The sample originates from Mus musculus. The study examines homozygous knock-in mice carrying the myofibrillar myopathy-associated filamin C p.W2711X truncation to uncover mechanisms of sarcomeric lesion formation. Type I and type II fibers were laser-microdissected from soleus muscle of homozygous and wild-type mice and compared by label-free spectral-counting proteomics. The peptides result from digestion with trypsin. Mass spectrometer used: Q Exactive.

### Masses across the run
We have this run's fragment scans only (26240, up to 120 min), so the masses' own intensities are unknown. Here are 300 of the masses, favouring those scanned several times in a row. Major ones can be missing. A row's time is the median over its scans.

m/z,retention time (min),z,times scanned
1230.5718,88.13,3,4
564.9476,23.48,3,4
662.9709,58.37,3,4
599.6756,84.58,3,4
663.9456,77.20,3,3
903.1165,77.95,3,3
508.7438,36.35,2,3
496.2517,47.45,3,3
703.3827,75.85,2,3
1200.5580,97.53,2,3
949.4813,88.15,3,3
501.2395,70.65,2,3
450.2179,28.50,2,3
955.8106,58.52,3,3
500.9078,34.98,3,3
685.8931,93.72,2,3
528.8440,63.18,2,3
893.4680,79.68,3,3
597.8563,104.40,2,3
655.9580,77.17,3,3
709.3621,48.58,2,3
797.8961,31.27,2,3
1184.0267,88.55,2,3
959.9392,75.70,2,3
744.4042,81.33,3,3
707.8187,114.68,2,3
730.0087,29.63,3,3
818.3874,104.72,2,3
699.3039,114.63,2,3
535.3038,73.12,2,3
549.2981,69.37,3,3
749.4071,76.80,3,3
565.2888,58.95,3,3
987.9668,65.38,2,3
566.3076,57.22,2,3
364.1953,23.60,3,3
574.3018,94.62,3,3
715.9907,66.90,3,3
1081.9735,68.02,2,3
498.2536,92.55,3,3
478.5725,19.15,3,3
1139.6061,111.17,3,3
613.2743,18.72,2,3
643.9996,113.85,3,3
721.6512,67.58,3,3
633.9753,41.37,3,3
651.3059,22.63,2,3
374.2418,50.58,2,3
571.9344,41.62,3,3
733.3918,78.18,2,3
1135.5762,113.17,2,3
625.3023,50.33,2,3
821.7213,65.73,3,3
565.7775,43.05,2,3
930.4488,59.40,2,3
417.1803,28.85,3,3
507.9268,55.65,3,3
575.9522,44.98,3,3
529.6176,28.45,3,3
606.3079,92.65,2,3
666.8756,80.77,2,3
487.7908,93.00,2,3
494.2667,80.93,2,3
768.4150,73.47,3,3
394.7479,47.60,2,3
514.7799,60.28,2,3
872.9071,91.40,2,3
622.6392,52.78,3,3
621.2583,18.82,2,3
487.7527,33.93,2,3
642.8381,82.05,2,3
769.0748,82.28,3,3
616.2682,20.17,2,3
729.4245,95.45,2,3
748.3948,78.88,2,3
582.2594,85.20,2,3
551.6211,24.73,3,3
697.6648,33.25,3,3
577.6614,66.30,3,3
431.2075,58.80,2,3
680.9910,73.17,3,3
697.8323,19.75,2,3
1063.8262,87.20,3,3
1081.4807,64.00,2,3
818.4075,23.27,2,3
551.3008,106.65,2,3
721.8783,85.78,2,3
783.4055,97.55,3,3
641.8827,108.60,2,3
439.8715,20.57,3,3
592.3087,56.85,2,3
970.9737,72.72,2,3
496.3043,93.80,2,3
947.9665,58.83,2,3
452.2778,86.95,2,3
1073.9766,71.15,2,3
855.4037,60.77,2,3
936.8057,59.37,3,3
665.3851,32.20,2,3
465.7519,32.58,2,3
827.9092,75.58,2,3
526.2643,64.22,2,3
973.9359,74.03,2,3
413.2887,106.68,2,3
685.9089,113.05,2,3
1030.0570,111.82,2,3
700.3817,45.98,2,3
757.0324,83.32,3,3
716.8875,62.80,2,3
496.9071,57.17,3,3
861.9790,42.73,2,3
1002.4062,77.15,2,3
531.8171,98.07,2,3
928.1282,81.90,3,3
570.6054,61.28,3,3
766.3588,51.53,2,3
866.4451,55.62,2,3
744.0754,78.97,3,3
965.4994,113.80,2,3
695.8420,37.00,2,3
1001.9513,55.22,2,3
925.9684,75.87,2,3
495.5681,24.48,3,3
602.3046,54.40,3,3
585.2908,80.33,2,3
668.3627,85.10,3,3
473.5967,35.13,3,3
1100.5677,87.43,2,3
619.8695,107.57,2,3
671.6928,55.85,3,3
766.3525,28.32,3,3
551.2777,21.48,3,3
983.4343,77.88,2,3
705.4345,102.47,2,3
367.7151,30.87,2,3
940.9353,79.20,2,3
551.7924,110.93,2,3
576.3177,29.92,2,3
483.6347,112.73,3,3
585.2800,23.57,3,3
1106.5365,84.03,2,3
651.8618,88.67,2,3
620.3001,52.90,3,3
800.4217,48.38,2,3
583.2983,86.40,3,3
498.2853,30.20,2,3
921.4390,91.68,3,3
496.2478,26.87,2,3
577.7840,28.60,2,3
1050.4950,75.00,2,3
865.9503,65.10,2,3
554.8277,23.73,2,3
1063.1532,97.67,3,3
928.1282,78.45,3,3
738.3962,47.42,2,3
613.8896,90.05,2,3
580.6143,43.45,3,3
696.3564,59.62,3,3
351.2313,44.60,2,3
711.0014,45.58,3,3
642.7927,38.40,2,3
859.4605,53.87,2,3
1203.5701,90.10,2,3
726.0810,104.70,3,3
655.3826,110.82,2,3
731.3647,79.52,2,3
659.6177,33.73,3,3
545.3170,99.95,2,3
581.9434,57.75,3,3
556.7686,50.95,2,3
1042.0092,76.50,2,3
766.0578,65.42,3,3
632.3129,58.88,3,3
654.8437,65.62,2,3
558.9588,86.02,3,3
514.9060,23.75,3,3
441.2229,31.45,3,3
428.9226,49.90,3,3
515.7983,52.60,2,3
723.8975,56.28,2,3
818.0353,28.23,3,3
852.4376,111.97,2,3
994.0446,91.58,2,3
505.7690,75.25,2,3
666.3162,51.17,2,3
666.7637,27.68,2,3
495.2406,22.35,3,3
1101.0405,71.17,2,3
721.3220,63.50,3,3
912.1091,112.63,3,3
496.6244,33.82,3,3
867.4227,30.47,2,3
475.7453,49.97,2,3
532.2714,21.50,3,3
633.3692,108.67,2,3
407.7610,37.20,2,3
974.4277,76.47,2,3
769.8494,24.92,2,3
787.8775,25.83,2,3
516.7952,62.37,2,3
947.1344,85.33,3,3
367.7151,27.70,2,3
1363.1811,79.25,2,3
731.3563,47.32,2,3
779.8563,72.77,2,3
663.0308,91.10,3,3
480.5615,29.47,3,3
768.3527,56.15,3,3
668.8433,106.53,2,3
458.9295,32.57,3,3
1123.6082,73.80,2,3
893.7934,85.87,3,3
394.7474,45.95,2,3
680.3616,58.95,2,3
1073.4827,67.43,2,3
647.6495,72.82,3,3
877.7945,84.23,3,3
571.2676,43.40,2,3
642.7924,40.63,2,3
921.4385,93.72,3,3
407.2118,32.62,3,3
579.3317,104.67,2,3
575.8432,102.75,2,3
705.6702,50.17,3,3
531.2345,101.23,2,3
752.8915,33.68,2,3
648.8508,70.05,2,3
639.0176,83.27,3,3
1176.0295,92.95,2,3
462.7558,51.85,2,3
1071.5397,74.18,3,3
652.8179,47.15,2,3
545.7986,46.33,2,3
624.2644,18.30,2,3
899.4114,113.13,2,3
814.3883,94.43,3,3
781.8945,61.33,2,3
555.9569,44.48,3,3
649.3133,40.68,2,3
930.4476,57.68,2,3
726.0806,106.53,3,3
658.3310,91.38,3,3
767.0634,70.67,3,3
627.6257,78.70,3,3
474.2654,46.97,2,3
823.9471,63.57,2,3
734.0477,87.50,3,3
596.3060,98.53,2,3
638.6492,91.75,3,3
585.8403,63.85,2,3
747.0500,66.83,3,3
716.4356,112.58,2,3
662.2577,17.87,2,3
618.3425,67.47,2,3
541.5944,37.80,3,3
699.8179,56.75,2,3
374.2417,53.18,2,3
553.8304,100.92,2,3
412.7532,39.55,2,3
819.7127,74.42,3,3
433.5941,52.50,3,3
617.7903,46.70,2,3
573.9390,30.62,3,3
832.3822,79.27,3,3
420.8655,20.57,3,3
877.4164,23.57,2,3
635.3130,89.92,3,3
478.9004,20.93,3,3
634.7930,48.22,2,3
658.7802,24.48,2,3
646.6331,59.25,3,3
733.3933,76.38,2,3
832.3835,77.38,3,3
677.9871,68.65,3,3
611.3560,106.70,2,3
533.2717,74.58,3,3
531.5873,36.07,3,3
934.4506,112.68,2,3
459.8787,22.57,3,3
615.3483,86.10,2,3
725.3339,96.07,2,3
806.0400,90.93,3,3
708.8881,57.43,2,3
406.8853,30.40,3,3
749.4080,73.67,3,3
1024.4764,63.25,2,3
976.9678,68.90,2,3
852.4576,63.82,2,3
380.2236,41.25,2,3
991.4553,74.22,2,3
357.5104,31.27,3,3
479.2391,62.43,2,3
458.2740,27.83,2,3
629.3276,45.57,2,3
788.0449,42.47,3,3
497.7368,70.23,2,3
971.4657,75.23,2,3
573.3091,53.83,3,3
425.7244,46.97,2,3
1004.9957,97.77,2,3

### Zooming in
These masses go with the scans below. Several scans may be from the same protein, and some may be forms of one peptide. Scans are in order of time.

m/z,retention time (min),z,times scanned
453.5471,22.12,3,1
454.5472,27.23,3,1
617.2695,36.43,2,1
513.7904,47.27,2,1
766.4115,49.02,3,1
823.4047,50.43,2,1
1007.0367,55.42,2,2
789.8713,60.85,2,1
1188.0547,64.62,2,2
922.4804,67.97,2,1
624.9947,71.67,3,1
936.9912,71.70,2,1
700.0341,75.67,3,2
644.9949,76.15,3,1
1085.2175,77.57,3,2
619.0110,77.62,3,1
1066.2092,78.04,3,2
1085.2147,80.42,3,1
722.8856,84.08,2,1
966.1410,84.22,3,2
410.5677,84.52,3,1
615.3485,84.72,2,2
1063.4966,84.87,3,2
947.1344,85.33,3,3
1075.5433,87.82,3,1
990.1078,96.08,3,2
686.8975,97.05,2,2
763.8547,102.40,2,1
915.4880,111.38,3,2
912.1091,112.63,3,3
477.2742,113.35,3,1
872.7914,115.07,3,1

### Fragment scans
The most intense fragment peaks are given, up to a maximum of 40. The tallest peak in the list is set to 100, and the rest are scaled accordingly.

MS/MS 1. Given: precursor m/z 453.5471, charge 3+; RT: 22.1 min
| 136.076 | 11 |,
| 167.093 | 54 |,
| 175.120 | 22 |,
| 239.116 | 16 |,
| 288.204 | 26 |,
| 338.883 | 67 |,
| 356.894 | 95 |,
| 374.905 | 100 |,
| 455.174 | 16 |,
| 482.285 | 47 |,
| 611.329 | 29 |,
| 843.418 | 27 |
Candidate peptides:
1. HTNYTMEH[+57.0215]IR | 0.35
2. HTNYTMEH[+57.0215]LR | 0.35
Peak labels (first sequence): 136.076: imm Y, 175.120: y1, 239.116: b2, 288.204: y2, 455.174: internal-MEH[+57.0215], 482.285: y3, 611.329: y4, 843.418: y6

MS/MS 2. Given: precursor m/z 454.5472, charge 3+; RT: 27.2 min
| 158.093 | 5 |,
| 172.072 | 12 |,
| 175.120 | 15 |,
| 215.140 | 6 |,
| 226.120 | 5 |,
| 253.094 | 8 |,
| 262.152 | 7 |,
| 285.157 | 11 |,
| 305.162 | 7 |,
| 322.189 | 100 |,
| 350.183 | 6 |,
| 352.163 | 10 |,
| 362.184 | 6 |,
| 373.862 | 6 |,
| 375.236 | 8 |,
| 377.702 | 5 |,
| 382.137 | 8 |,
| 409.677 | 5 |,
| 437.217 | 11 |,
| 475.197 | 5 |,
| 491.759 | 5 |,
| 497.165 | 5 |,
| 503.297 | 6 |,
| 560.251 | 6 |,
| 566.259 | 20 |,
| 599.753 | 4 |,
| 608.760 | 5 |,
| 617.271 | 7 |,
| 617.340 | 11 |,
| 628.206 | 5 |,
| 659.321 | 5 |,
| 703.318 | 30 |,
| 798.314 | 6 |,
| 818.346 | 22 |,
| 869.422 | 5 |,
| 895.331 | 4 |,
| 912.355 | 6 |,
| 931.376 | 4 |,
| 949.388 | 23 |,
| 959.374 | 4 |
Candidate peptides:
1. KNGLMDHEDFR | 0.99
Peak labels: 158.093: y1-NH3, 172.072: internal-NG, 175.120: y1, 226.120: b2-NH3, 253.094: internal-DH, 285.157: internal-NGL, 305.162: y2-NH3, 322.189: y2, 352.163: y5^2, 382.137: internal-DHE, 409.677: y6^2, 437.217: y3, 475.197: y7^2, 497.165: internal-DHED, 560.251: y9^2, 566.259: y4, 608.760: y10-NH3^2, 617.271: y10^2, 659.321: b6, 703.318: y5, 818.346: y6, 931.376: y7-H2O, 949.388: y7

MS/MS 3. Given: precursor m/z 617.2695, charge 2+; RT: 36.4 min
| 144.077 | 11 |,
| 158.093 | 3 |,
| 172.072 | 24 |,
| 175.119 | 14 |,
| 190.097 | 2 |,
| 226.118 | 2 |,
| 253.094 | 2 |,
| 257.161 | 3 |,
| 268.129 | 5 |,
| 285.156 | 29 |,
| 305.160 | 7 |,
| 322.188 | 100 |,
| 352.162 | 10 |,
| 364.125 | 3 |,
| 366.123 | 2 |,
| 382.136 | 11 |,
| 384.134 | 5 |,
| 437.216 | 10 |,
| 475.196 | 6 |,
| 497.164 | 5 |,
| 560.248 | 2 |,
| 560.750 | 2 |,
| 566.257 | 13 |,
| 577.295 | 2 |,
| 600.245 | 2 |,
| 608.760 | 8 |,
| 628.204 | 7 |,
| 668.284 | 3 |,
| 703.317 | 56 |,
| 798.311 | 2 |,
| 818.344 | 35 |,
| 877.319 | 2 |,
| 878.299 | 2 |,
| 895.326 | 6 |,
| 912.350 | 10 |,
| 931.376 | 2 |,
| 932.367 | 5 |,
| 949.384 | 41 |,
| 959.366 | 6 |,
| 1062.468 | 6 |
Against scan 2, this peptide measures about 128.10 Da lighter. Shared peaks include scan 2's y3, y4, y5, y5^2, y6, y7, y7^2 and y9^2.
Candidate peptides:
1. NGLMDHEDFR | 0.99
Peak labels: 144.077: a2, 158.093: y1-NH3, 172.072: b2, 175.119: y1, 253.094: internal-DH, 257.161: a3, 268.129: b3-NH3, 285.156: b3, 305.160: y2-NH3, 322.188: y2, 352.162: y5^2, 364.125: internal-DHE-H2O, 382.136: internal-DHE, 384.134: internal-MDH, 437.216: y3, 475.196: y7^2, 497.164: internal-DHED, 560.248: y9^2, 560.750: y9^2 M+1, 566.257: y4, 608.760: p-NH3^2, 668.284: b6, 703.317: y5, 818.344: y6, 895.326: b8-NH3, 912.350: b8, 931.376: y7-H2O, 932.367: y7-NH3, 949.384: y7, 1062.468: y8

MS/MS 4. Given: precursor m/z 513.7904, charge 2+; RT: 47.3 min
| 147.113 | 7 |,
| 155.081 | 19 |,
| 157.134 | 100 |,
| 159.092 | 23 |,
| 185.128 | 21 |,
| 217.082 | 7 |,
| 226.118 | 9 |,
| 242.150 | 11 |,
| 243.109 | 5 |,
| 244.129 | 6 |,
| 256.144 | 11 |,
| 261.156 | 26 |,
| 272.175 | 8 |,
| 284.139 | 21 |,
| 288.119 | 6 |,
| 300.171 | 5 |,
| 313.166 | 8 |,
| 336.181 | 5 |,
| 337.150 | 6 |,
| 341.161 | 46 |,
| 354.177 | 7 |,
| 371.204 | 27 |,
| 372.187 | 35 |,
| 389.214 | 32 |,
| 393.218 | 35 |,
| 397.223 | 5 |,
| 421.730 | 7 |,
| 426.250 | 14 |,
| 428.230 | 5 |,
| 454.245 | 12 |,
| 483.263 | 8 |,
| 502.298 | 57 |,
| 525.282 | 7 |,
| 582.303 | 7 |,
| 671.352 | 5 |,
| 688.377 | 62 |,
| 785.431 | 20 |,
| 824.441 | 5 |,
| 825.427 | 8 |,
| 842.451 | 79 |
Candidate peptides:
1. AIGPWIQNK | 0.99
Peak labels: 147.113: y1, 155.081: internal-GP, 157.134: a2, 159.092: imm W, 185.128: b2, 242.150: b3, 243.109: internal-QN, 244.129: y2-NH3, 256.144: internal-PW-CO, 261.156: y2, 272.175: internal-WI-CO, 284.139: internal-PW, 300.171: internal-WI, 336.181: y5-NH3^2, 341.161: internal-GPW, 371.204: y3-H2O, 372.187: y3-NH3, 389.214: y3, 393.218: y6^2, 397.223: internal-PWI, 421.730: y7^2, 428.230: internal-WIQ, 454.245: internal-IGPW, 502.298: y4, 525.282: b5, 671.352: y5-NH3, 688.377: y5, 785.431: y6, 825.427: y7-NH3, 842.451: y7

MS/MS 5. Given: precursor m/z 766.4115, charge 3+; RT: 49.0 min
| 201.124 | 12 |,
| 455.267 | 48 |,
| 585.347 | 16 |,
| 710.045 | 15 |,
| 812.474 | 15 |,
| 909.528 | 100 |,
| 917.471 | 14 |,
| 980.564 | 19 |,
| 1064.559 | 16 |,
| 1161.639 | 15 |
Candidate peptides:
1. VAPEEHPTLLTEAPLNPKANR | 0.60
Peak labels: 455.267: y8^2, 585.347: y5, 812.474: y7, 909.528: y8, 980.564: y9

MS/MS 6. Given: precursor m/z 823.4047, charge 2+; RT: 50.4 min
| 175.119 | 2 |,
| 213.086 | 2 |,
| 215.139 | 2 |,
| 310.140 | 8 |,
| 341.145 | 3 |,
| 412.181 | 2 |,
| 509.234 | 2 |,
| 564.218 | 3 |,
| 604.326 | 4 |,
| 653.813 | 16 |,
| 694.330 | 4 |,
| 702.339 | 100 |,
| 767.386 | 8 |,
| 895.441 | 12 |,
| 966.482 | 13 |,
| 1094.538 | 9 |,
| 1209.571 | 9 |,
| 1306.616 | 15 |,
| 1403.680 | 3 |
Candidate peptides:
1. ELPPDQAQYC[+57.0215]IK[+27.9949]R | 0.90
Peak labels: 175.119: y1, 213.086: internal-PD, 215.139: a2, 310.140: internal-PPD, 341.145: internal-PDQ, 412.181: internal-PDQA, 509.234: internal-PPDQA, 604.326: y4, 653.813: y10^2, 702.339: y11^2, 767.386: y5, 895.441: y6, 966.482: y7, 1094.538: y8, 1209.571: y9, 1306.616: y10, 1403.680: y11

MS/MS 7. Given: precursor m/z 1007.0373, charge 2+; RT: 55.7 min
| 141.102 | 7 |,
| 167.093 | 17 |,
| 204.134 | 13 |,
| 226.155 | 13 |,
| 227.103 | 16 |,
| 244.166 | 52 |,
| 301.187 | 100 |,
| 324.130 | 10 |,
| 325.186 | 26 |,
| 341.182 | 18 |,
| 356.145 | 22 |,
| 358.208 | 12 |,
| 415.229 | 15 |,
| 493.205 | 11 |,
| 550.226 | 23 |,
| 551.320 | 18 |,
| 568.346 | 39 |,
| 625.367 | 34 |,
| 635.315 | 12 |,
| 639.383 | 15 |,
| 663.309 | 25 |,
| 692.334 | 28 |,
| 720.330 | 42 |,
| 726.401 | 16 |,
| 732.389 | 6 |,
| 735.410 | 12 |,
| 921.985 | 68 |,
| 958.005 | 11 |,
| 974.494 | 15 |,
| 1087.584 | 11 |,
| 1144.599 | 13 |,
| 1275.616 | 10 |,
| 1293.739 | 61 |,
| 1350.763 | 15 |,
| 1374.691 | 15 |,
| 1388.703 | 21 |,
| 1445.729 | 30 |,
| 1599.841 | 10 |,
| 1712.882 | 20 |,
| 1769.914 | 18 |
Candidate peptides:
1. VAPEEH[+57.0215]PTLLTEAPLNPK | 0.20
2. VAPEEHPTLLTE[+57.0215]APLNPK | 0.10
Peak labels (first sequence): 226.155: y2-H2O, 227.103: internal-PE, 244.166: y2, 324.130: internal-EH[+57.0215], 325.186: internal-PLN, 341.182: y3-NH3, 356.145: internal-PEE, 358.208: y3, 550.226: internal-PEEH[+57.0215], 551.320: y5-NH3, 568.346: y5, 639.383: y6, 692.334: a6, 720.330: b6, 735.410: y13-H2O^2, 921.985: y16^2, 1144.599: b10, 1293.739: y12, 1374.691: b12, 1445.729: b13, 1599.841: y14-NH3, 1769.914: b16

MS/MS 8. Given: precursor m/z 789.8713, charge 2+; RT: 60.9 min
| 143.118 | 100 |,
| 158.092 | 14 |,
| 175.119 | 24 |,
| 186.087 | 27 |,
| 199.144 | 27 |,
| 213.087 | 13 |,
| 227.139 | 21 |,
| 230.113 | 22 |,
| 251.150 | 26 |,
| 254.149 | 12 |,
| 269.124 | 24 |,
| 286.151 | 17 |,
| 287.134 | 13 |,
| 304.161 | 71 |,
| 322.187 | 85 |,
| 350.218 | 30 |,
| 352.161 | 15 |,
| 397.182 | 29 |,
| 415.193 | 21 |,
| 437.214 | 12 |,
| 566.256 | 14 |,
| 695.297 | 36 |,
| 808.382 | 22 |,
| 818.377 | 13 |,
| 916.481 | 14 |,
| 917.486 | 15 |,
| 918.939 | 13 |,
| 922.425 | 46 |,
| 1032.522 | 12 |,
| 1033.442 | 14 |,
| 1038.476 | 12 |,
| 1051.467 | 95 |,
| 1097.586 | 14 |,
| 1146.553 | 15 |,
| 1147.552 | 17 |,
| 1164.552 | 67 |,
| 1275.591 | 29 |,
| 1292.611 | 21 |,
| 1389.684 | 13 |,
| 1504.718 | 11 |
Candidate peptides:
1. [+57.0215]-AGTQIENIEEDFR | 0.70
Peak labels: 158.092: a2, 175.119: y1, 186.087: b2, 230.113: internal-TQ, 269.124: b3-H2O, 287.134: b3, 322.187: y2, 397.182: b4-H2O, 415.193: b4, 437.214: y3, 566.256: y4, 695.297: y5, 808.382: y6, 922.425: y7, 1051.467: y8, 1164.552: y9, 1275.591: y10-NH3, 1292.611: y10

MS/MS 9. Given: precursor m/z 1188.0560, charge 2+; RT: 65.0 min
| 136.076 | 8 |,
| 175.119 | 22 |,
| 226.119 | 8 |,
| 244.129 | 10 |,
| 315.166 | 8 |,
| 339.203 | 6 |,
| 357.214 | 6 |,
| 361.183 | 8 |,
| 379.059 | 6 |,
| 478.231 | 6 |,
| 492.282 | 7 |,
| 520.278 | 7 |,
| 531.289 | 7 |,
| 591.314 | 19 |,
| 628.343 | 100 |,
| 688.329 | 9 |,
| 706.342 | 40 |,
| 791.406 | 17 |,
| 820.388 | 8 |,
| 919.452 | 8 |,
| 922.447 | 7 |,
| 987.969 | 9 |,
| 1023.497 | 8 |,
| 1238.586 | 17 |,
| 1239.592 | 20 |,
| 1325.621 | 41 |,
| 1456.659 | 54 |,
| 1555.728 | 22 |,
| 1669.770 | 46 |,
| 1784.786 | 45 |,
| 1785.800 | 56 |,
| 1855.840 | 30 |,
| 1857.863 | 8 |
Candidate peptides:
1. KDLYAN[+0.9840]NVMSGGTTMYPGIADR | 0.95
Peak labels: 136.076: imm Y, 175.119: y1, 226.119: b2-H2O, 244.129: b2, 339.203: b3-H2O, 357.214: b3, 361.183: y3, 492.282: a4, 520.278: b4, 531.289: y5, 591.314: b5, 628.343: y6, 688.329: b6-H2O, 706.342: b6, 791.406: y7, 820.388: b7, 919.452: b8, 922.447: y8, 1023.497: y9, 1238.586: y12, 1239.592: y12 M+1, 1325.621: y13, 1456.659: y14, 1555.728: y15, 1669.770: y16, 1784.786: y17, 1785.800: y17 M+1, 1855.840: y18

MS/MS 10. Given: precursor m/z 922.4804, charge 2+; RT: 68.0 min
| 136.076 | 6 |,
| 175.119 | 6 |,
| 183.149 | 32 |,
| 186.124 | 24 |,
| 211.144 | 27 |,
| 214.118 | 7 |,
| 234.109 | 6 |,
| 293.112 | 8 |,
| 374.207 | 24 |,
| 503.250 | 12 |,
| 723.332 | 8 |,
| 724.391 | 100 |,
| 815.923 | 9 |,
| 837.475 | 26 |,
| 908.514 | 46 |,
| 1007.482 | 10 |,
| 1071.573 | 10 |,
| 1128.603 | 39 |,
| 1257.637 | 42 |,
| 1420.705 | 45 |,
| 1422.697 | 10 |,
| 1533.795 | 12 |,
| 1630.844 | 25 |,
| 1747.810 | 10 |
Candidate peptides:
1. NVPIYEGYALPHAIMR | 0.99
Peak labels: 136.076: imm Y, 175.119: y1, 183.149: internal-PI-CO, 186.124: a2, 211.144: internal-PI, 214.118: b2, 293.112: internal-YE, 374.207: internal-PIY, 503.250: internal-PIYE, 723.332: internal-PIYEGY, 724.391: y6, 815.923: y14^2, 837.475: y7, 908.514: y8, 1007.482: b9, 1071.573: y9, 1128.603: y10, 1257.637: y11, 1420.705: y12, 1533.795: y13, 1630.844: y14

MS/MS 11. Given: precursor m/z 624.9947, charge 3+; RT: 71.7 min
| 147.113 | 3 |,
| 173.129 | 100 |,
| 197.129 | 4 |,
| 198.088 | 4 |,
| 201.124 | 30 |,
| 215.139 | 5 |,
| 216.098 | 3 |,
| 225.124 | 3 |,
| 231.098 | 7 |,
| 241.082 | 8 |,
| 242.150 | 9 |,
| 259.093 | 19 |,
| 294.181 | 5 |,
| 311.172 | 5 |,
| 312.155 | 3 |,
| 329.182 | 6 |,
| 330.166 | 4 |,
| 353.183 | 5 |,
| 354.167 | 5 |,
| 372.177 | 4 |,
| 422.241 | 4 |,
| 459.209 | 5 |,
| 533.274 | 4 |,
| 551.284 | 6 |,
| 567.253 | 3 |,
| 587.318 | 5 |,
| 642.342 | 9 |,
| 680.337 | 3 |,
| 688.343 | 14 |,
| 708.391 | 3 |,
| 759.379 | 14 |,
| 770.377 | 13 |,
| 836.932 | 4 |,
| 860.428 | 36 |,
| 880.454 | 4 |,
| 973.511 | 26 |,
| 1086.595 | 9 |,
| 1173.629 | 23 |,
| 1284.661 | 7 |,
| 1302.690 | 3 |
Candidate peptides:
1. SIEEIQSLITAHEQFK | 0.99
Peak labels: 147.113: y1, 173.129: a2, 197.129: internal-IT-H2O, 198.088: internal-QS-H2O, 201.124: b2, 215.139: internal-IT, 216.098: internal-QS, 231.098: internal-EE-CO, 241.082: internal-EE-H2O, 242.150: internal-IQ, 259.093: internal-EE, 294.181: y2, 311.172: internal-IQS-H2O, 312.155: b3-H2O, 329.182: internal-IQS, 330.166: b3, 354.167: internal-IEE-H2O, 372.177: internal-IEE, 422.241: y3, 459.209: b4, 533.274: y4-H2O, 551.284: y4, 587.318: y10^2, 642.342: y11-H2O^2, 688.343: y5, 759.379: y6, 836.932: y14^2, 860.428: y7, 973.511: y8, 1086.595: y9, 1173.629: y10, 1284.661: y11-NH3

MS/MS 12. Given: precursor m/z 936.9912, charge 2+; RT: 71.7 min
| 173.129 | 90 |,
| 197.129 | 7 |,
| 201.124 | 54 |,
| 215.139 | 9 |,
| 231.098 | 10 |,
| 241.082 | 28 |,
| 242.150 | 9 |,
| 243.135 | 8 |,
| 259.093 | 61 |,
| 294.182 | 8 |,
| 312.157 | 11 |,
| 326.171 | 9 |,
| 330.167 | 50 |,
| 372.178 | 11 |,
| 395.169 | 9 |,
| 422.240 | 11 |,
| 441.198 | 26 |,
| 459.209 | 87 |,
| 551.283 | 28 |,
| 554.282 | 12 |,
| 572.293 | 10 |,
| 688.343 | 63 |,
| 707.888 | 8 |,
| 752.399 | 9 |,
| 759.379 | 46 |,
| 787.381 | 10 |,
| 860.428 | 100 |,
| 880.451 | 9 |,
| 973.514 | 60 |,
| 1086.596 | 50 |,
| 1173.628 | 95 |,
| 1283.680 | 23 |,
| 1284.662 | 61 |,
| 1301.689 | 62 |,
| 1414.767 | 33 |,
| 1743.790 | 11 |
Same neutral mass as scan 11, in a different charge state and at about the same time. The peaks in common include that scan's y3, y4, y5, y6, y7, y8, y9 and y10.
Candidate peptides:
1. SIEEIQSLITAHEQFK | 0.99
Peak labels: 173.129: a2, 197.129: internal-IT-H2O, 201.124: b2, 215.139: internal-IT, 231.098: internal-EE-CO, 241.082: internal-EE-H2O, 242.150: internal-IQ, 243.135: internal-IE, 259.093: internal-EE, 294.182: y2, 312.157: b3-H2O, 330.167: b3, 372.178: internal-IEE, 395.169: internal-HEQ, 422.240: y3, 441.198: b4-H2O, 459.209: b4, 551.283: y4, 554.282: b5-H2O, 572.293: b5, 688.343: y5, 707.888: y12^2, 759.379: y6, 787.381: b7, 860.428: y7, 973.514: y8, 1086.596: y9, 1173.628: y10, 1283.680: y11-H2O, 1284.662: y11-NH3, 1301.689: y11, 1414.767: y12

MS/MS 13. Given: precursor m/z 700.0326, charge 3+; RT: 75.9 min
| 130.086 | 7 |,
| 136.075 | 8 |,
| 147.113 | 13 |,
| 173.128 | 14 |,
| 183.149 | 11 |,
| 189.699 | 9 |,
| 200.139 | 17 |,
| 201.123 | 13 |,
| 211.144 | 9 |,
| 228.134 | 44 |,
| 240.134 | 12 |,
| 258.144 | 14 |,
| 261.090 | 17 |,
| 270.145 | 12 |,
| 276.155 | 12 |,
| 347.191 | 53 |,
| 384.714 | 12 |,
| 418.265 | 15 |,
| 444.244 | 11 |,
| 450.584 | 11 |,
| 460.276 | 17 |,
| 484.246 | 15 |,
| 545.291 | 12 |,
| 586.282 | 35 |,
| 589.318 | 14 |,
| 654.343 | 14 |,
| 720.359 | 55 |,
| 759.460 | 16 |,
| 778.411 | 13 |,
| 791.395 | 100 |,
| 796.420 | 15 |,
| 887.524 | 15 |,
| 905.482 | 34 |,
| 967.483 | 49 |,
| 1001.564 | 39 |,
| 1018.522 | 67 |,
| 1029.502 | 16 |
Candidate peptides:
1. LNKDDPIGNINLAMEIAEK | 0.99
Peak labels: 130.086: y1-NH3, 147.113: y1, 183.149: internal-PI-CO, 200.139: a2, 211.144: internal-PI, 228.134: b2, 258.144: y2-H2O, 261.090: internal-ME, 276.155: y2, 347.191: y3, 460.276: y4, 484.246: b9^2, 586.282: b5, 589.318: y5, 720.359: y6, 778.411: b7-H2O, 791.395: y7, 796.420: b7, 967.483: b9, 1018.522: y9

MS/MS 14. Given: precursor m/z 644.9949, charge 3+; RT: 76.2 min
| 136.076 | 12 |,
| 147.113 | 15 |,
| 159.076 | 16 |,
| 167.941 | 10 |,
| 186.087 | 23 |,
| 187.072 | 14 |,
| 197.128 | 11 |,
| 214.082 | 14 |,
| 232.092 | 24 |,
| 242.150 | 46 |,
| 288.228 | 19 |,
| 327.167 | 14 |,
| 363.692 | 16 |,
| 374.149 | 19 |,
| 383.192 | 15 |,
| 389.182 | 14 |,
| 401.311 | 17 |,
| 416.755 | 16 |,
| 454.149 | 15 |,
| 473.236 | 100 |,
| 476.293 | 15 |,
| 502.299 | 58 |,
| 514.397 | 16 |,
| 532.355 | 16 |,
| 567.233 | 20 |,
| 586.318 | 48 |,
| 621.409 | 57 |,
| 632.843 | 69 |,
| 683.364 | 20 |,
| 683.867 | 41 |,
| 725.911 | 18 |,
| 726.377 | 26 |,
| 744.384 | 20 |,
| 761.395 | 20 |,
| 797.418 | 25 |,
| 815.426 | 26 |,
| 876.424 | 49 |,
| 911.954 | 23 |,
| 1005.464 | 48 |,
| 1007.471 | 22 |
Candidate peptides:
1. [+57.0215]-SSIQITGALEDQMNQLK | 0.75
Peak labels: 147.113: y1, 159.076: internal-TG, 214.082: b2-H2O, 232.092: b2, 242.150: internal-IQ, 327.167: b3-H2O, 374.149: internal-QMN, 473.236: b4, 502.299: y4, 586.318: b5, 726.377: b7-H2O, 744.384: b7, 761.395: y6, 797.418: b8-H2O, 815.426: b8, 876.424: y7, 1005.464: y8

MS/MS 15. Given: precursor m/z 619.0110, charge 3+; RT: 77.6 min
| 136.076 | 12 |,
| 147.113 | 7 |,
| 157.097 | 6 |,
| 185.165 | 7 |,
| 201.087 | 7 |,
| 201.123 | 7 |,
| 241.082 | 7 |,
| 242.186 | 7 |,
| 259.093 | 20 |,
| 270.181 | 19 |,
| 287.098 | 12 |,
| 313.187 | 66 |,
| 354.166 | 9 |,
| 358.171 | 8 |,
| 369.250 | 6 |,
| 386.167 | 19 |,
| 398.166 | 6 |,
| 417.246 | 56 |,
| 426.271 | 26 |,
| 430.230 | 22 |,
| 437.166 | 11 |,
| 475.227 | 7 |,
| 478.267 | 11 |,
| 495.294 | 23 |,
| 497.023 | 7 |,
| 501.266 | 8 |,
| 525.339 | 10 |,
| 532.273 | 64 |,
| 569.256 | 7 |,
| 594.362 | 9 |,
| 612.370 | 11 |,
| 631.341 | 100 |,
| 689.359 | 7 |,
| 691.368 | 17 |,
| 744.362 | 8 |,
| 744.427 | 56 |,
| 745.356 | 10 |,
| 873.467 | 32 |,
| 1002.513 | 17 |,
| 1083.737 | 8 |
Candidate peptides:
1. GVK[+27.9949]LVSIGAEEIVDGNVK | 0.90
Peak labels: 147.113: y1, 157.097: b2, 201.087: internal-AE, 201.123: internal-SI, 241.082: internal-EE-H2O, 242.186: internal-K[+27.9949]L-CO, 259.093: internal-EE, 270.181: internal-K[+27.9949]L, 287.098: internal-DGN, 313.187: b3, 369.250: internal-VK[+27.9949]L, 386.167: internal-VDGN, 417.246: y4, 426.271: b4, 525.339: b5, 532.273: y5, 594.362: b6-H2O, 612.370: b6, 631.341: y6, 744.427: y7, 873.467: y8, 1002.513: y9

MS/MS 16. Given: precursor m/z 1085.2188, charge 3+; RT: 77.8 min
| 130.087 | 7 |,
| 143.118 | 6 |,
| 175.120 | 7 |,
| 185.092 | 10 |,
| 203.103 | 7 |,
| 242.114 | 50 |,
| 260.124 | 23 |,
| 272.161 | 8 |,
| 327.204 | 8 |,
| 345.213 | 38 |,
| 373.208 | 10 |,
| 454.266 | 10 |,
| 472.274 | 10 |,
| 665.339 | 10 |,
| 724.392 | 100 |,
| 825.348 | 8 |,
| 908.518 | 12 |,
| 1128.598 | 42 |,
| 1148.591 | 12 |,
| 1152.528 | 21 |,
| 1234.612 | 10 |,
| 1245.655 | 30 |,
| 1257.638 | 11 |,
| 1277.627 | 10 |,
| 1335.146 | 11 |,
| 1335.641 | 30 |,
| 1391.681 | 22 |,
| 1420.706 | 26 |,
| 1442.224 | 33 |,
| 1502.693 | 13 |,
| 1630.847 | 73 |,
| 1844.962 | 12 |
Candidate peptides:
1. TTGIVLDSGDGVTH[+57.0215]NVPIYEGYALPHAIMR | 0.35
2. TTGIVLDSGD[+57.0215]GVTHNVPIYEGYALPHAIMR | 0.05
Peak labels (first sequence): 175.120: y1, 185.092: b2-H2O, 203.103: b2, 242.114: b3-H2O, 260.124: b3, 272.161: internal-TGI, 345.213: a4, 373.208: b4, 454.266: b5-H2O, 472.274: b5, 724.392: y6, 908.518: y8, 1128.598: y10, 1257.638: y11, 1277.627: y23^2, 1335.146: y24^2, 1335.641: y24^2 M+1, 1391.681: y25^2, 1420.706: y12, 1630.847: y14

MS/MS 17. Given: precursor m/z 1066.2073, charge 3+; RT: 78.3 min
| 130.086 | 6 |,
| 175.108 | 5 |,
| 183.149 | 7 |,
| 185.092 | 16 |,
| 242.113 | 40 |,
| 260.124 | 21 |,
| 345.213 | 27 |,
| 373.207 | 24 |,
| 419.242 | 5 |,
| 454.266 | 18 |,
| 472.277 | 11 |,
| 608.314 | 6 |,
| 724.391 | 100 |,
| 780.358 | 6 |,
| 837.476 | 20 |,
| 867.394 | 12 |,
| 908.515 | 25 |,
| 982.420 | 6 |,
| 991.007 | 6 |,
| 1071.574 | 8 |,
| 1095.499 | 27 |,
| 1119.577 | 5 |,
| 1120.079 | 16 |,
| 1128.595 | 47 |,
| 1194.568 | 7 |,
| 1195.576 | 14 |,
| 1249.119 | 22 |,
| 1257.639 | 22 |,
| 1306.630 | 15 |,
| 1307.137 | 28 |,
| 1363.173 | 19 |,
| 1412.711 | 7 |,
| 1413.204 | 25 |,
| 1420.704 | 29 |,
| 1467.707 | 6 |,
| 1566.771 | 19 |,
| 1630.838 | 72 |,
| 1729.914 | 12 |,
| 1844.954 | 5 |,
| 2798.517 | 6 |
Relative to scan 10, this peptide measures about 1352.65 Da heavier. The peaks in common include scan 10's y6, y7, y8, y9, y10, y11, y12 and y14. Shifted by that mass: scan 10's b2 to 1566.771 (b16 here).
Candidate peptides:
1. TTGIVLDSGDGVTHNVPIYEGYALPHAIMR | 0.99
Peak labels: 175.108: a2, 185.092: b2-H2O, 242.113: b3-H2O, 260.124: b3, 345.213: a4, 373.207: b4, 419.242: y3, 454.266: b5-H2O, 472.277: b5, 724.391: y6, 837.476: y7, 908.515: y8, 991.007: y17^2, 1071.574: y9, 1119.577: y20^2, 1128.595: y10, 1249.119: y23^2, 1257.639: y11, 1306.630: y24^2, 1307.137: y24^2 M+1, 1363.173: y25^2, 1412.711: y26^2, 1420.704: y12, 1467.707: b15, 1566.771: b16, 1630.838: y14, 1729.914: y15

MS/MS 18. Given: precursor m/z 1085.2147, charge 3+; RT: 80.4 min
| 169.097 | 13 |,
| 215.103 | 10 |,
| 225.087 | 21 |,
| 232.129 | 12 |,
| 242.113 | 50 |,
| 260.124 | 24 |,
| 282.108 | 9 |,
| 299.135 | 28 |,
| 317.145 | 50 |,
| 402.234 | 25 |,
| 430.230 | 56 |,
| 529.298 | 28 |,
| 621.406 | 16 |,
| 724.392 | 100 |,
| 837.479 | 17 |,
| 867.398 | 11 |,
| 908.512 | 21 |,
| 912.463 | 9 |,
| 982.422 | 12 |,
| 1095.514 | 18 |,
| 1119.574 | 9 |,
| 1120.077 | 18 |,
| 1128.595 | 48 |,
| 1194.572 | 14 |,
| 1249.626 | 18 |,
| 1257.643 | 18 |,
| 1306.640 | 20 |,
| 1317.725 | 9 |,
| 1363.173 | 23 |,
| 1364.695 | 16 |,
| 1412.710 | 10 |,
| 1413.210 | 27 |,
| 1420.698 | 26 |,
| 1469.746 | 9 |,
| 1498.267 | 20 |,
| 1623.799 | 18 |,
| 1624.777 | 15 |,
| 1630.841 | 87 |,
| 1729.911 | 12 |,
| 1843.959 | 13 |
Relative to scan 17, this peptide measures about 57.02 Da heavier. Shared peaks include scan 17's y11, y12, y14, y15, y20^2, y24^2, y25^2 and y26^2. Moved by the same mass: scan 17's b3 to 317.145, b4 to 430.230, b5 to 529.298, b16 to 1623.799.
Candidate peptides:
1. [+57.0215]-TTGIVLDSGDGVTHNVPIYEGYALPHAIMR | 0.75
Peak labels: 232.129: a2, 242.113: b2-H2O, 260.124: b2, 299.135: b3-H2O, 317.145: b3, 402.234: a4, 430.230: b4, 529.298: b5, 724.392: y6, 837.479: y7, 908.512: y8, 1119.574: y20^2, 1120.077: y20^2 M+1, 1128.595: y10, 1257.643: y11, 1306.640: y24^2, 1363.173: y25^2, 1412.710: y26^2, 1413.210: y26^2 M+1, 1420.698: y12, 1623.799: b16, 1630.841: y14, 1729.911: y15, 1843.959: y16

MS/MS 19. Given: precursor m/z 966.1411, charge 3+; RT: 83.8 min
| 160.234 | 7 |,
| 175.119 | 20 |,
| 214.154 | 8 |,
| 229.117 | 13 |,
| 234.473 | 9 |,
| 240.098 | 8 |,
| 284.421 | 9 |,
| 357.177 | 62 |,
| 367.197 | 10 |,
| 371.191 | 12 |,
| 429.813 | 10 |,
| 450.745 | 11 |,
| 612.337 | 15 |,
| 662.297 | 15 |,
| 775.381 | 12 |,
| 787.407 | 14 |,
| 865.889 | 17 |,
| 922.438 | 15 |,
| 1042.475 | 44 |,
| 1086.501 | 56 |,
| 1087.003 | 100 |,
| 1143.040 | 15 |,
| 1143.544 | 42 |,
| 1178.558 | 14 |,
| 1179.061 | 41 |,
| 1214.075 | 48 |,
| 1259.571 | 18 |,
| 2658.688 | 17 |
Candidate peptides:
1. VEQIAAIAQELNELDYH[+57.0215]DAVNVNDR | 0.35
Peak labels: 175.119: y1, 229.117: b2, 357.177: b3, 371.191: internal-EQI, 612.337: b6, 787.407: y7, 865.889: y14^2, 922.438: y15^2, 1042.475: y17-NH3^2, 1086.501: y18^2, 1087.003: y18^2 M+1, 1143.040: y19^2, 1178.558: y20^2, 1214.075: y21^2, 1259.571: y10

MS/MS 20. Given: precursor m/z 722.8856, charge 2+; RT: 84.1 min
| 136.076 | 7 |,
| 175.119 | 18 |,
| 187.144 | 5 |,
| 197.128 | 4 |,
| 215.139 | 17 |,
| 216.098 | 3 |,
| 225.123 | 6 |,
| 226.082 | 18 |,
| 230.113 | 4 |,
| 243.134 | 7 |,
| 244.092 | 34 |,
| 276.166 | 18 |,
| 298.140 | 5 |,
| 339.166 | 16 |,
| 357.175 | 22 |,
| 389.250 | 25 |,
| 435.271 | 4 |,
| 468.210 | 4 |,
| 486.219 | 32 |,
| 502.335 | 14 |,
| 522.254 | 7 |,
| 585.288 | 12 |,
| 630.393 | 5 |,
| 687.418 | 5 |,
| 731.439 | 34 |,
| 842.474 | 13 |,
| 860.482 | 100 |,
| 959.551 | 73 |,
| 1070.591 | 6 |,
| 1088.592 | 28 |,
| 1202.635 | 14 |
Candidate peptides:
1. [+27.9949]-TINEVETQILTR | 0.85
Peak labels: 175.119: y1, 215.139: a2, 216.098: internal-NE-CO, 225.123: b2-H2O, 226.082: internal-NE-H2O, 230.113: internal-TQ, 243.134: b2, 244.092: internal-NE, 276.166: y2, 339.166: b3-H2O, 357.175: b3, 389.250: y3, 468.210: b4-H2O, 486.219: b4, 502.335: y4, 585.288: b5, 630.393: y5, 731.439: y6, 842.474: y7-H2O, 860.482: y7, 959.551: y8, 1070.591: y9-H2O, 1088.592: y9, 1202.635: y10

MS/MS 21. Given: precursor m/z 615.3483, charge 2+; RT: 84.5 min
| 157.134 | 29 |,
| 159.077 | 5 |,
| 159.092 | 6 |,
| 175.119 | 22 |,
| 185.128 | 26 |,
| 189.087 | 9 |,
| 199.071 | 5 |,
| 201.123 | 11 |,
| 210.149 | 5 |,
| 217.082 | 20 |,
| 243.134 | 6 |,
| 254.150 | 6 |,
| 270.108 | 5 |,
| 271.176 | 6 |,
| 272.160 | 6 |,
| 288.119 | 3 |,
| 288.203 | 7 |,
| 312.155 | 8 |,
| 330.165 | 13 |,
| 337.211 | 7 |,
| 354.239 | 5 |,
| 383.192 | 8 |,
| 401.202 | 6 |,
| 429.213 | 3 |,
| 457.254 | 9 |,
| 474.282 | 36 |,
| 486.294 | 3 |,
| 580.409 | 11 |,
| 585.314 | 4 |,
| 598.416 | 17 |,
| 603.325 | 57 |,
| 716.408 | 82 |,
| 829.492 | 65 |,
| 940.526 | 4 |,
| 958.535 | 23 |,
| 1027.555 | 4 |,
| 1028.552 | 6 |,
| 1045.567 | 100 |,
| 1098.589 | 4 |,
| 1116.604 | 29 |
Candidate peptides:
1. LASELLEWIR | 0.99
Peak labels: 157.134: a2, 159.077: internal-AS, 159.092: imm W, 175.119: y1, 185.128: b2, 189.087: internal-SE-CO, 199.071: internal-SE-H2O, 217.082: internal-SE, 243.134: internal-EL, 254.150: b3-H2O, 270.108: internal-ASE-H2O, 271.176: y2-NH3, 272.160: b3, 288.119: internal-ASE, 288.203: y2, 312.155: internal-SEL-H2O, 330.165: internal-SEL, 383.192: b4-H2O, 401.202: b4, 429.213: internal-LEW, 457.254: y3-NH3, 474.282: y3, 585.314: y4-H2O, 603.325: y4, 716.408: y5, 829.492: y6, 940.526: y7-H2O, 958.535: y7, 1027.555: y8-H2O, 1045.567: y8, 1098.589: y9-H2O, 1116.604: y9

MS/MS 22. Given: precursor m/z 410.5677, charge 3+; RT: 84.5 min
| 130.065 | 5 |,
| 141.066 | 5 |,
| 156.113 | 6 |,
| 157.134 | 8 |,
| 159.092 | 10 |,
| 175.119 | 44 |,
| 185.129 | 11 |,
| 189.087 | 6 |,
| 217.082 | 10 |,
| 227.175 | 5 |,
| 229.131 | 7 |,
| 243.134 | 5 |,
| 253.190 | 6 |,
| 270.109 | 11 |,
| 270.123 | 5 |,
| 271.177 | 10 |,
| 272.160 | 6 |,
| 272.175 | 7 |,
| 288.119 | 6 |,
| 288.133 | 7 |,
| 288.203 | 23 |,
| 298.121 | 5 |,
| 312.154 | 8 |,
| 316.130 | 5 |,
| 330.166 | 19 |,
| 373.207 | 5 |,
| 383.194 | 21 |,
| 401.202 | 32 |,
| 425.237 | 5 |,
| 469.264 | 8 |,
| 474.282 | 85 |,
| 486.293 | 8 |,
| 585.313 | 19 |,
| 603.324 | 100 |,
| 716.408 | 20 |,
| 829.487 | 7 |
Same neutral mass as scan 21, at another charge and at about the same time. Shared peaks include that scan's b3, b4, y1, y2, y3, y4, y5 and y6.
Candidate peptides:
1. LASELLEWIR | 0.99
Peak labels: 157.134: a2, 159.092: imm W, 175.119: y1, 185.129: b2, 189.087: internal-SE-CO, 217.082: internal-SE, 227.175: internal-LL, 229.131: y3-NH3^2, 243.134: internal-EL, 270.109: internal-ASE-H2O, 271.177: y2-NH3, 272.160: b3, 288.119: internal-ASE, 288.133: internal-EW-CO, 288.203: y2, 298.121: internal-EW-H2O, 312.154: internal-SEL-H2O, 316.130: internal-EW, 330.166: internal-SEL, 373.207: a4, 383.194: b4-H2O, 401.202: b4, 474.282: y3, 585.313: y4-H2O, 603.324: y4, 716.408: y5, 829.487: y6

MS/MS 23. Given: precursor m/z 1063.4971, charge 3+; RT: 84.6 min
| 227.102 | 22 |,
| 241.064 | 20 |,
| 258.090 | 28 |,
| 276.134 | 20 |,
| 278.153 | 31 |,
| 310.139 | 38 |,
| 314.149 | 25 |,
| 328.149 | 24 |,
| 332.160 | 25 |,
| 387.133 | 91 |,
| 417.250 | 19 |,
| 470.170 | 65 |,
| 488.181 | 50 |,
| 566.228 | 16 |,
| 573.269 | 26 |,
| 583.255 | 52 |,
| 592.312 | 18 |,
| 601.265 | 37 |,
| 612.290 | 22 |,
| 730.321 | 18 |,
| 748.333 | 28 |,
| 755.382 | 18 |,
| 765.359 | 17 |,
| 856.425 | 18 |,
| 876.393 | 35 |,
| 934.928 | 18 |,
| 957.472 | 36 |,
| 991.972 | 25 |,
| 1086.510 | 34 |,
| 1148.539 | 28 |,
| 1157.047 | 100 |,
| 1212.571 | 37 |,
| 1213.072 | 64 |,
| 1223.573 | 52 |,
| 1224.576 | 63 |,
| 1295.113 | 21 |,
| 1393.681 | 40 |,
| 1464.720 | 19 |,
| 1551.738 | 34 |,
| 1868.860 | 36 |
Candidate peptides:
1. C[+57.0215]PETLFQPSFIGMESAGIHETTYNSIMK | 0.99
Peak labels: 227.102: internal-PE, 258.090: b2, 276.134: internal-FQ, 278.153: y2, 310.139: internal-PET-H2O, 314.149: internal-PSF-H2O, 328.149: internal-PET, 332.160: internal-PSF, 387.133: b3, 470.170: b4-H2O, 488.181: b4, 573.269: a5, 583.255: b5-H2O, 592.312: y5, 601.265: b5, 612.290: y10^2, 730.321: b6-H2O, 748.333: b6, 755.382: y6, 856.425: y7, 876.393: b7, 934.928: y17^2, 957.472: y8, 1086.510: y9, 1148.539: y21-NH3^2, 1157.047: y21^2, 1212.571: y22-NH3^2, 1213.072: y22-NH3^2 M+1, 1223.573: y10, 1224.576: y10 M+1, 1393.681: y12, 1464.720: y13, 1551.738: y14, 1868.860: y17

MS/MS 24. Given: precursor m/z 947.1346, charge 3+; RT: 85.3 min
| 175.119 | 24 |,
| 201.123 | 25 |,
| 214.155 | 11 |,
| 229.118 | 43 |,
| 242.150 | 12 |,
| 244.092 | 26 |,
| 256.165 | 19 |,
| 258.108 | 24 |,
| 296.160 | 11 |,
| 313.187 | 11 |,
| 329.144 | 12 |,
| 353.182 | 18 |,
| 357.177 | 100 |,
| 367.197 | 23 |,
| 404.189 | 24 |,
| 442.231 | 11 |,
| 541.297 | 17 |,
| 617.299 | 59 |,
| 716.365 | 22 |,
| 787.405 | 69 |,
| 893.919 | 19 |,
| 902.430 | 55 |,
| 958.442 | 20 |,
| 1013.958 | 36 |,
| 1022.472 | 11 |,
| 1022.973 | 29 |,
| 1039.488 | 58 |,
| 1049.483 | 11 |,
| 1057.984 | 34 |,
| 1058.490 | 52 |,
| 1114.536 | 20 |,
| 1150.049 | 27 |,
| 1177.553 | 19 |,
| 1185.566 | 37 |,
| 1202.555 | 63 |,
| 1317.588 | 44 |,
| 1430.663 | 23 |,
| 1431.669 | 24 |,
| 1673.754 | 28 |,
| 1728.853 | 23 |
Candidate peptides:
1. VEQIAAIAQELNELDYHDAVNVNDR | 0.99
Peak labels: 175.119: y1, 201.123: a2, 214.155: internal-QI-CO, 229.118: b2, 242.150: internal-QI, 244.092: internal-NE, 256.165: internal-IAA, 258.108: internal-EQ, 313.187: internal-QIA, 329.144: internal-AQE, 357.177: b3, 404.189: y3, 442.231: internal-EQIA, 541.297: b5, 617.299: y5, 716.365: y6, 787.405: y7, 893.919: y15^2, 902.430: y8, 958.442: y16^2, 1013.958: y17-NH3^2, 1022.472: y17^2, 1039.488: y9, 1049.483: y18-NH3^2, 1057.984: y18^2, 1058.490: y18^2 M+1, 1114.536: y19^2, 1150.049: y20^2, 1185.566: y21^2, 1202.555: y10, 1317.588: y11, 1430.663: y12, 1431.669: y12 M+1, 1673.754: y14

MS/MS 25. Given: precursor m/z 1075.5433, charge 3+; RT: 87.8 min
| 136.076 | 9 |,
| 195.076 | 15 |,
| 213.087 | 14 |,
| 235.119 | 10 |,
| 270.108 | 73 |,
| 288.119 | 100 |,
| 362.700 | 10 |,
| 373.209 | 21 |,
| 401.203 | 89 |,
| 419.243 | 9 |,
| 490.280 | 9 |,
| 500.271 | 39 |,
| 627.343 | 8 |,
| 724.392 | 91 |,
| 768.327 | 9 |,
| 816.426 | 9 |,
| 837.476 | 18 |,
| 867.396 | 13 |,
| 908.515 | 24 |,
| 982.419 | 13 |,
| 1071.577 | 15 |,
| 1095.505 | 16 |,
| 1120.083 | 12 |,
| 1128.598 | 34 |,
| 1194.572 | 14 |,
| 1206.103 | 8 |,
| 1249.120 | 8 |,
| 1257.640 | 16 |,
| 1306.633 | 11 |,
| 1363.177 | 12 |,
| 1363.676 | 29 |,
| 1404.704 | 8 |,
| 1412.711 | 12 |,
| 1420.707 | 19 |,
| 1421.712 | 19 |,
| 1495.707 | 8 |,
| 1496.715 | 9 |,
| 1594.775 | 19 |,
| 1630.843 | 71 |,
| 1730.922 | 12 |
Compared with scan 17, the neutral mass is about 28.01 Da heavier. Shared peaks include that scan's y10, y11, y12, y14, y23^2, y24^2, y25^2 and y26^2. Moved by the same mass: scan 17's b15 to 1495.707, b16 to 1594.775.
Candidate peptides:
1. [+27.9949]-TTGIVLDSGDGVTHNVPIYEGYALPHAIMR | 0.85
Peak labels: 136.076: imm Y, 213.087: b2-H2O, 235.119: internal-PH, 270.108: b3-H2O, 288.119: b3, 362.700: y6^2, 373.209: a4, 401.203: b4, 419.243: y3, 490.280: y4, 500.271: b5, 627.343: y5, 724.392: y6, 837.476: y7, 908.515: y8, 1071.577: y9, 1128.598: y10, 1194.572: b23^2, 1249.120: y23^2, 1257.640: y11, 1306.633: y24^2, 1363.177: y25^2, 1363.676: y25^2 M+1, 1412.711: y26^2, 1420.707: y12, 1421.712: y12 M+1, 1495.707: b15, 1496.715: b15 M+1, 1594.775: b16, 1630.843: y14

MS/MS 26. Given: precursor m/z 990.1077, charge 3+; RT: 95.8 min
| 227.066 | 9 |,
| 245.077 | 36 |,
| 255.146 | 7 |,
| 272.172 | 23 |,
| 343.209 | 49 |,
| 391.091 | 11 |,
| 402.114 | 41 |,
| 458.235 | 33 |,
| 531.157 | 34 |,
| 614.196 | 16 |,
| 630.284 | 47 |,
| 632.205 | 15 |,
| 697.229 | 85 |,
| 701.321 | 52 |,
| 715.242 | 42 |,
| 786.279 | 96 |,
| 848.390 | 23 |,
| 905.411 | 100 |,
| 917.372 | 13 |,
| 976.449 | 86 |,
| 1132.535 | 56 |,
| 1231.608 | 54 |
Candidate peptides:
1. C[+57.0215]DDEGTTALVC[+57.0215]DNGSGLVKAGFAGDDAPR | 0.90
Peak labels: 227.066: internal-DE-H2O, 245.077: internal-DE, 255.146: y2-NH3, 272.172: y2, 343.209: y3, 391.091: b3, 458.235: y4, 630.284: y6, 701.321: y7, 848.390: y8, 905.411: y9, 976.449: y10

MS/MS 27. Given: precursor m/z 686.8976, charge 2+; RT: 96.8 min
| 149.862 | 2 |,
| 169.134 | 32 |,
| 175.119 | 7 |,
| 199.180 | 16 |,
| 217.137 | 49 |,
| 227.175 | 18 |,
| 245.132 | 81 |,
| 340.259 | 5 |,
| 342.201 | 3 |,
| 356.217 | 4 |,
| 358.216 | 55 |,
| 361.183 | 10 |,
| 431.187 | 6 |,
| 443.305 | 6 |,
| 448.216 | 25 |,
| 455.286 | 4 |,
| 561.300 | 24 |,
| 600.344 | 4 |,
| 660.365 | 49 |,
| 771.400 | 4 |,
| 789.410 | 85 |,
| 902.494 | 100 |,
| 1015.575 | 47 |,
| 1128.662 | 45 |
Candidate peptides:
1. LMLLLEVISGER | 0.99
Peak labels: 175.119: y1, 199.180: internal-LL-CO, 217.137: a2, 227.175: internal-LL, 245.132: b2, 340.259: internal-LLL, 342.201: internal-LEV, 356.217: internal-LLE, 358.216: b3, 361.183: y3, 431.187: y4-NH3, 448.216: y4, 455.286: internal-LLEV, 561.300: y5, 660.365: y6, 771.400: y7-H2O, 789.410: y7, 902.494: y8, 1015.575: y9, 1128.662: y10

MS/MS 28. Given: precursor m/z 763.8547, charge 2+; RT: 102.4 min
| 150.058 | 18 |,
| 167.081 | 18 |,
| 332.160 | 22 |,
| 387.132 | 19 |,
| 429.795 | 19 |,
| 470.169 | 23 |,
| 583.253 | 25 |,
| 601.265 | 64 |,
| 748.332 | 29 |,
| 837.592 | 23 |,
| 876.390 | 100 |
Relative to scan 23, the neutral mass is about 1661.77 Da lighter. Recurring here: that scan's b3, b5, b6 and b7.
Candidate peptides:
1. C[+57.0215]PETLFQPSFIGM | 0.90
Peak labels: 150.058: y1, 332.160: internal-PSF, 387.132: b3, 470.169: b4-H2O, 583.253: b5-H2O, 601.265: b5, 748.332: b6, 876.390: b7

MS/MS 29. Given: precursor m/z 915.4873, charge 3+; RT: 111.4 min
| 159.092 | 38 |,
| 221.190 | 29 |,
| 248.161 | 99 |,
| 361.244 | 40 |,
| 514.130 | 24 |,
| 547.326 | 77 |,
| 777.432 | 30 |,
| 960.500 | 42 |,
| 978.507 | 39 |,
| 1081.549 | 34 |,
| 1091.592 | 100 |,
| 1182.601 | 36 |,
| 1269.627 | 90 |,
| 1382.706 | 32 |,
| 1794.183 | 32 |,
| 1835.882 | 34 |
Candidate peptides:
1. KYSVWIGGSILASLSTFQQMWITK | 0.90
Peak labels: 159.092: imm W, 248.161: y2, 361.244: y3, 547.326: y4, 777.432: b6, 960.500: b9-H2O, 978.507: b9, 1081.549: y8, 1091.592: b10, 1182.601: y9, 1269.627: y10, 1382.706: y11

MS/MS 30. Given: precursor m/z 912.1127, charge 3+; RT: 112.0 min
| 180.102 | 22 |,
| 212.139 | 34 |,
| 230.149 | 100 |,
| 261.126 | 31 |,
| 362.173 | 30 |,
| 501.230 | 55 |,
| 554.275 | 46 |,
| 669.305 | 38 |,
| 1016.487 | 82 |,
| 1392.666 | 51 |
Candidate peptides:
1. IM[+15.9949]TLVDPNGQGTVTFQSFIDFMTR | 0.90
Peak labels: 261.126: b2, 362.173: b3, 554.275: y4, 669.305: y5, 1016.487: y8, 1392.666: y11

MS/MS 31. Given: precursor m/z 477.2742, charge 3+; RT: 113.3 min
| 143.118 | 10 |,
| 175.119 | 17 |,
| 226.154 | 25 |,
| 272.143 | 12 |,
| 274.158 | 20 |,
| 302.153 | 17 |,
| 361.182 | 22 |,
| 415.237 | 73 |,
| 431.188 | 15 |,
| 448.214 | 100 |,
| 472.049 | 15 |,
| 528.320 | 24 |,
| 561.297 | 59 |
Relative to scan 27, this peptide measures about 57.02 Da heavier. Shared peaks include scan 27's y1, y3, y4 and y5. Shifted by that mass: scan 27's b2 to 302.153, b3 to 415.237.
Candidate peptides:
1. [+57.0215]-LMLLLEVISGER | 0.75
Peak labels: 143.118: a1, 175.119: y1, 274.158: a2, 302.153: b2, 361.182: y3, 415.237: b3, 431.188: y4-NH3, 448.214: y4, 528.320: b4, 561.297: y5

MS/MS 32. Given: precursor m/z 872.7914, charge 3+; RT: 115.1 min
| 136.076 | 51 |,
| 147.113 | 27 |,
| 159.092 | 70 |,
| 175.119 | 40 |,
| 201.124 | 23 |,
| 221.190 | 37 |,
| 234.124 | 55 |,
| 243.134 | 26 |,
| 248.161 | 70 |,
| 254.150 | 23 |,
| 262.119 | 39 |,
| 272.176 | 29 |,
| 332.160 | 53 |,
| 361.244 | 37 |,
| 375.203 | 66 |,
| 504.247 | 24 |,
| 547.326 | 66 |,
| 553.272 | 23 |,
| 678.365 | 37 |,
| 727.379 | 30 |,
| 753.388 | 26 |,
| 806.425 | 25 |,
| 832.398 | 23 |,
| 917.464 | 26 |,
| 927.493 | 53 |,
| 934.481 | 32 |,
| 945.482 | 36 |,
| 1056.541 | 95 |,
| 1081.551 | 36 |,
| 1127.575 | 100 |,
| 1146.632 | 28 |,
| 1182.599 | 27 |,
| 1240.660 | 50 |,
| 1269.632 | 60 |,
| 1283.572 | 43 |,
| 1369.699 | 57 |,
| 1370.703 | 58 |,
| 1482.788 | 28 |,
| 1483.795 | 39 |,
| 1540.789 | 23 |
Compared with scan 29, this peptide measures about 128.09 Da lighter. Shared peaks include that scan's y2, y3, y4, y8, y9 and y10.
Candidate peptides:
1. YSVWIGGSILASLSTFQQMWITK | 0.99
Peak labels: 136.076: imm Y, 147.113: y1, 159.092: imm W, 201.124: internal-SI, 248.161: y2, 332.160: b3-H2O, 361.244: y3, 547.326: y4, 678.365: y5, 806.425: y6, 832.398: b8-H2O, 917.464: y7-NH3, 927.493: y16^2, 934.481: y7, 945.482: b9-H2O, 1081.551: y8, 1182.599: y9, 1269.632: y10, 1540.789: y13

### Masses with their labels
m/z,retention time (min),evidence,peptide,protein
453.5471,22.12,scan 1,HTNYTMEH[+57.0215]IR (only a guess),"Actn2 (or a close relative), if the peptide is right"
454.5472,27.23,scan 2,KNGLMDHEDFR,Actn2
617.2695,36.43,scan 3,NGLMDHEDFR,Actn2
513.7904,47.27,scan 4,AIGPWIQNK,Actn2
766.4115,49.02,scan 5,VAPEEHPTLLTEAPLNPKANR (uncertain),"Acta1 (or a close relative), if the peptide is right"
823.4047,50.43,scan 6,ELPPDQAQYC[+57.0215]IK[+27.9949]R,Actn2
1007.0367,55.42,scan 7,VAPEEH[+57.0215]PTLLTEAPLNPK (only a guess),"Acta1 (or a close relative), if the peptide is right"
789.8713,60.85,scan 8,[+57.0215]-AGTQIENIEEDFR (uncertain),"Actn2 (or a close relative), if the peptide is right"
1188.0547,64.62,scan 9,KDLYAN[+0.9840]NVMSGGTTMYPGIADR,Acta1
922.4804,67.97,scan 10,NVPIYEGYALPHAIMR,Acta1 (or a close relative)
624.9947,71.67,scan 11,SIEEIQSLITAHEQFK,Actn2
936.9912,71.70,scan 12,SIEEIQSLITAHEQFK,Actn2
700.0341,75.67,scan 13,LNKDDPIGNINLAMEIAEK,Actn2
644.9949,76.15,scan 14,[+57.0215]-SSIQITGALEDQMNQLK (uncertain),"Actn2, if the peptide is right"
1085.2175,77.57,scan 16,TTGIVLDSGDGVTH[+57.0215]NVPIYEGYALPHAIMR (only a guess),"Acta1 (or a close relative), if the peptide is right"
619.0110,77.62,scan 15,GVK[+27.9949]LVSIGAEEIVDGNVK,Actn2 (or a close relative)
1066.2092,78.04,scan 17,TTGIVLDSGDGVTHNVPIYEGYALPHAIMR,Acta1 (or a close relative)
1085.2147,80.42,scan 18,[+57.0215]-TTGIVLDSGDGVTHNVPIYEGYALPHAIMR (uncertain),"Acta1 (or a close relative), if the peptide is right"
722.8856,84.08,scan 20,[+27.9949]-TINEVETQILTR,Actn2
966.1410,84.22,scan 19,VEQIAAIAQELNELDYH[+57.0215]DAVNVNDR (only a guess),"Actn2, if the peptide is right"
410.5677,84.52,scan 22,LASELLEWIR,Actn2 (or a close relative)
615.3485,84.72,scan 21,LASELLEWIR,Actn2 (or a close relative)
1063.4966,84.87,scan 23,C[+57.0215]PETLFQPSFIGMESAGIHETTYNSIMK,Acta1 (or a close relative)
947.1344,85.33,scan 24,VEQIAAIAQELNELDYHDAVNVNDR,Actn2
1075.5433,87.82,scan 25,[+27.9949]-TTGIVLDSGDGVTHNVPIYEGYALPHAIMR,Acta1 (or a close relative)
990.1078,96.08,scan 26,C[+57.0215]DDEGTTALVC[+57.0215]DNGSGLVKAGFAGDDAPR,a variant or close relative of Acta1
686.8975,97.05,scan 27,LMLLLEVISGER,Actn2 (or a close relative)
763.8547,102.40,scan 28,C[+57.0215]PETLFQPSFIGM,Acta1 (or a close relative)
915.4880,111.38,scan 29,KYSVWIGGSILASLSTFQQMWITK,Acta1
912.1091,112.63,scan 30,IM[+15.9949]TLVDPNGQGTVTFQSFIDFMTR,Actn2
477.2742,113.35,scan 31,[+57.0215]-LMLLLEVISGER (uncertain),"Actn2 (or a close relative), if the peptide is right"
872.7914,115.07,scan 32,YSVWIGGSILASLSTFQQMWITK,Acta1

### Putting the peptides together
- Scans 2, 3, 4, 6, 11, 12, 13, 15, 20, 21, 22, 24, 27 and 30: 12 peptides of Alpha-actinin-2 (Actn2, Q9JI91). These scans cover residues 72-83, 111-128, 203-221, 289-298, 458-482, 547-562, 648-656, 734-745, 769-779, 797-820 and 853-865 of its 894 residues. 3 of the peptides could also come from a close relative. Scans 1, 8, 14, 19 and 31 may belong here too.
- Scans 9, 10, 17, 23, 25, 26, 28, 29 and 32: 8 peptides of Actin, alpha skeletal muscle (Acta1, P68134) or of its close relatives. Scans 5, 7, 16 and 18 may belong here too.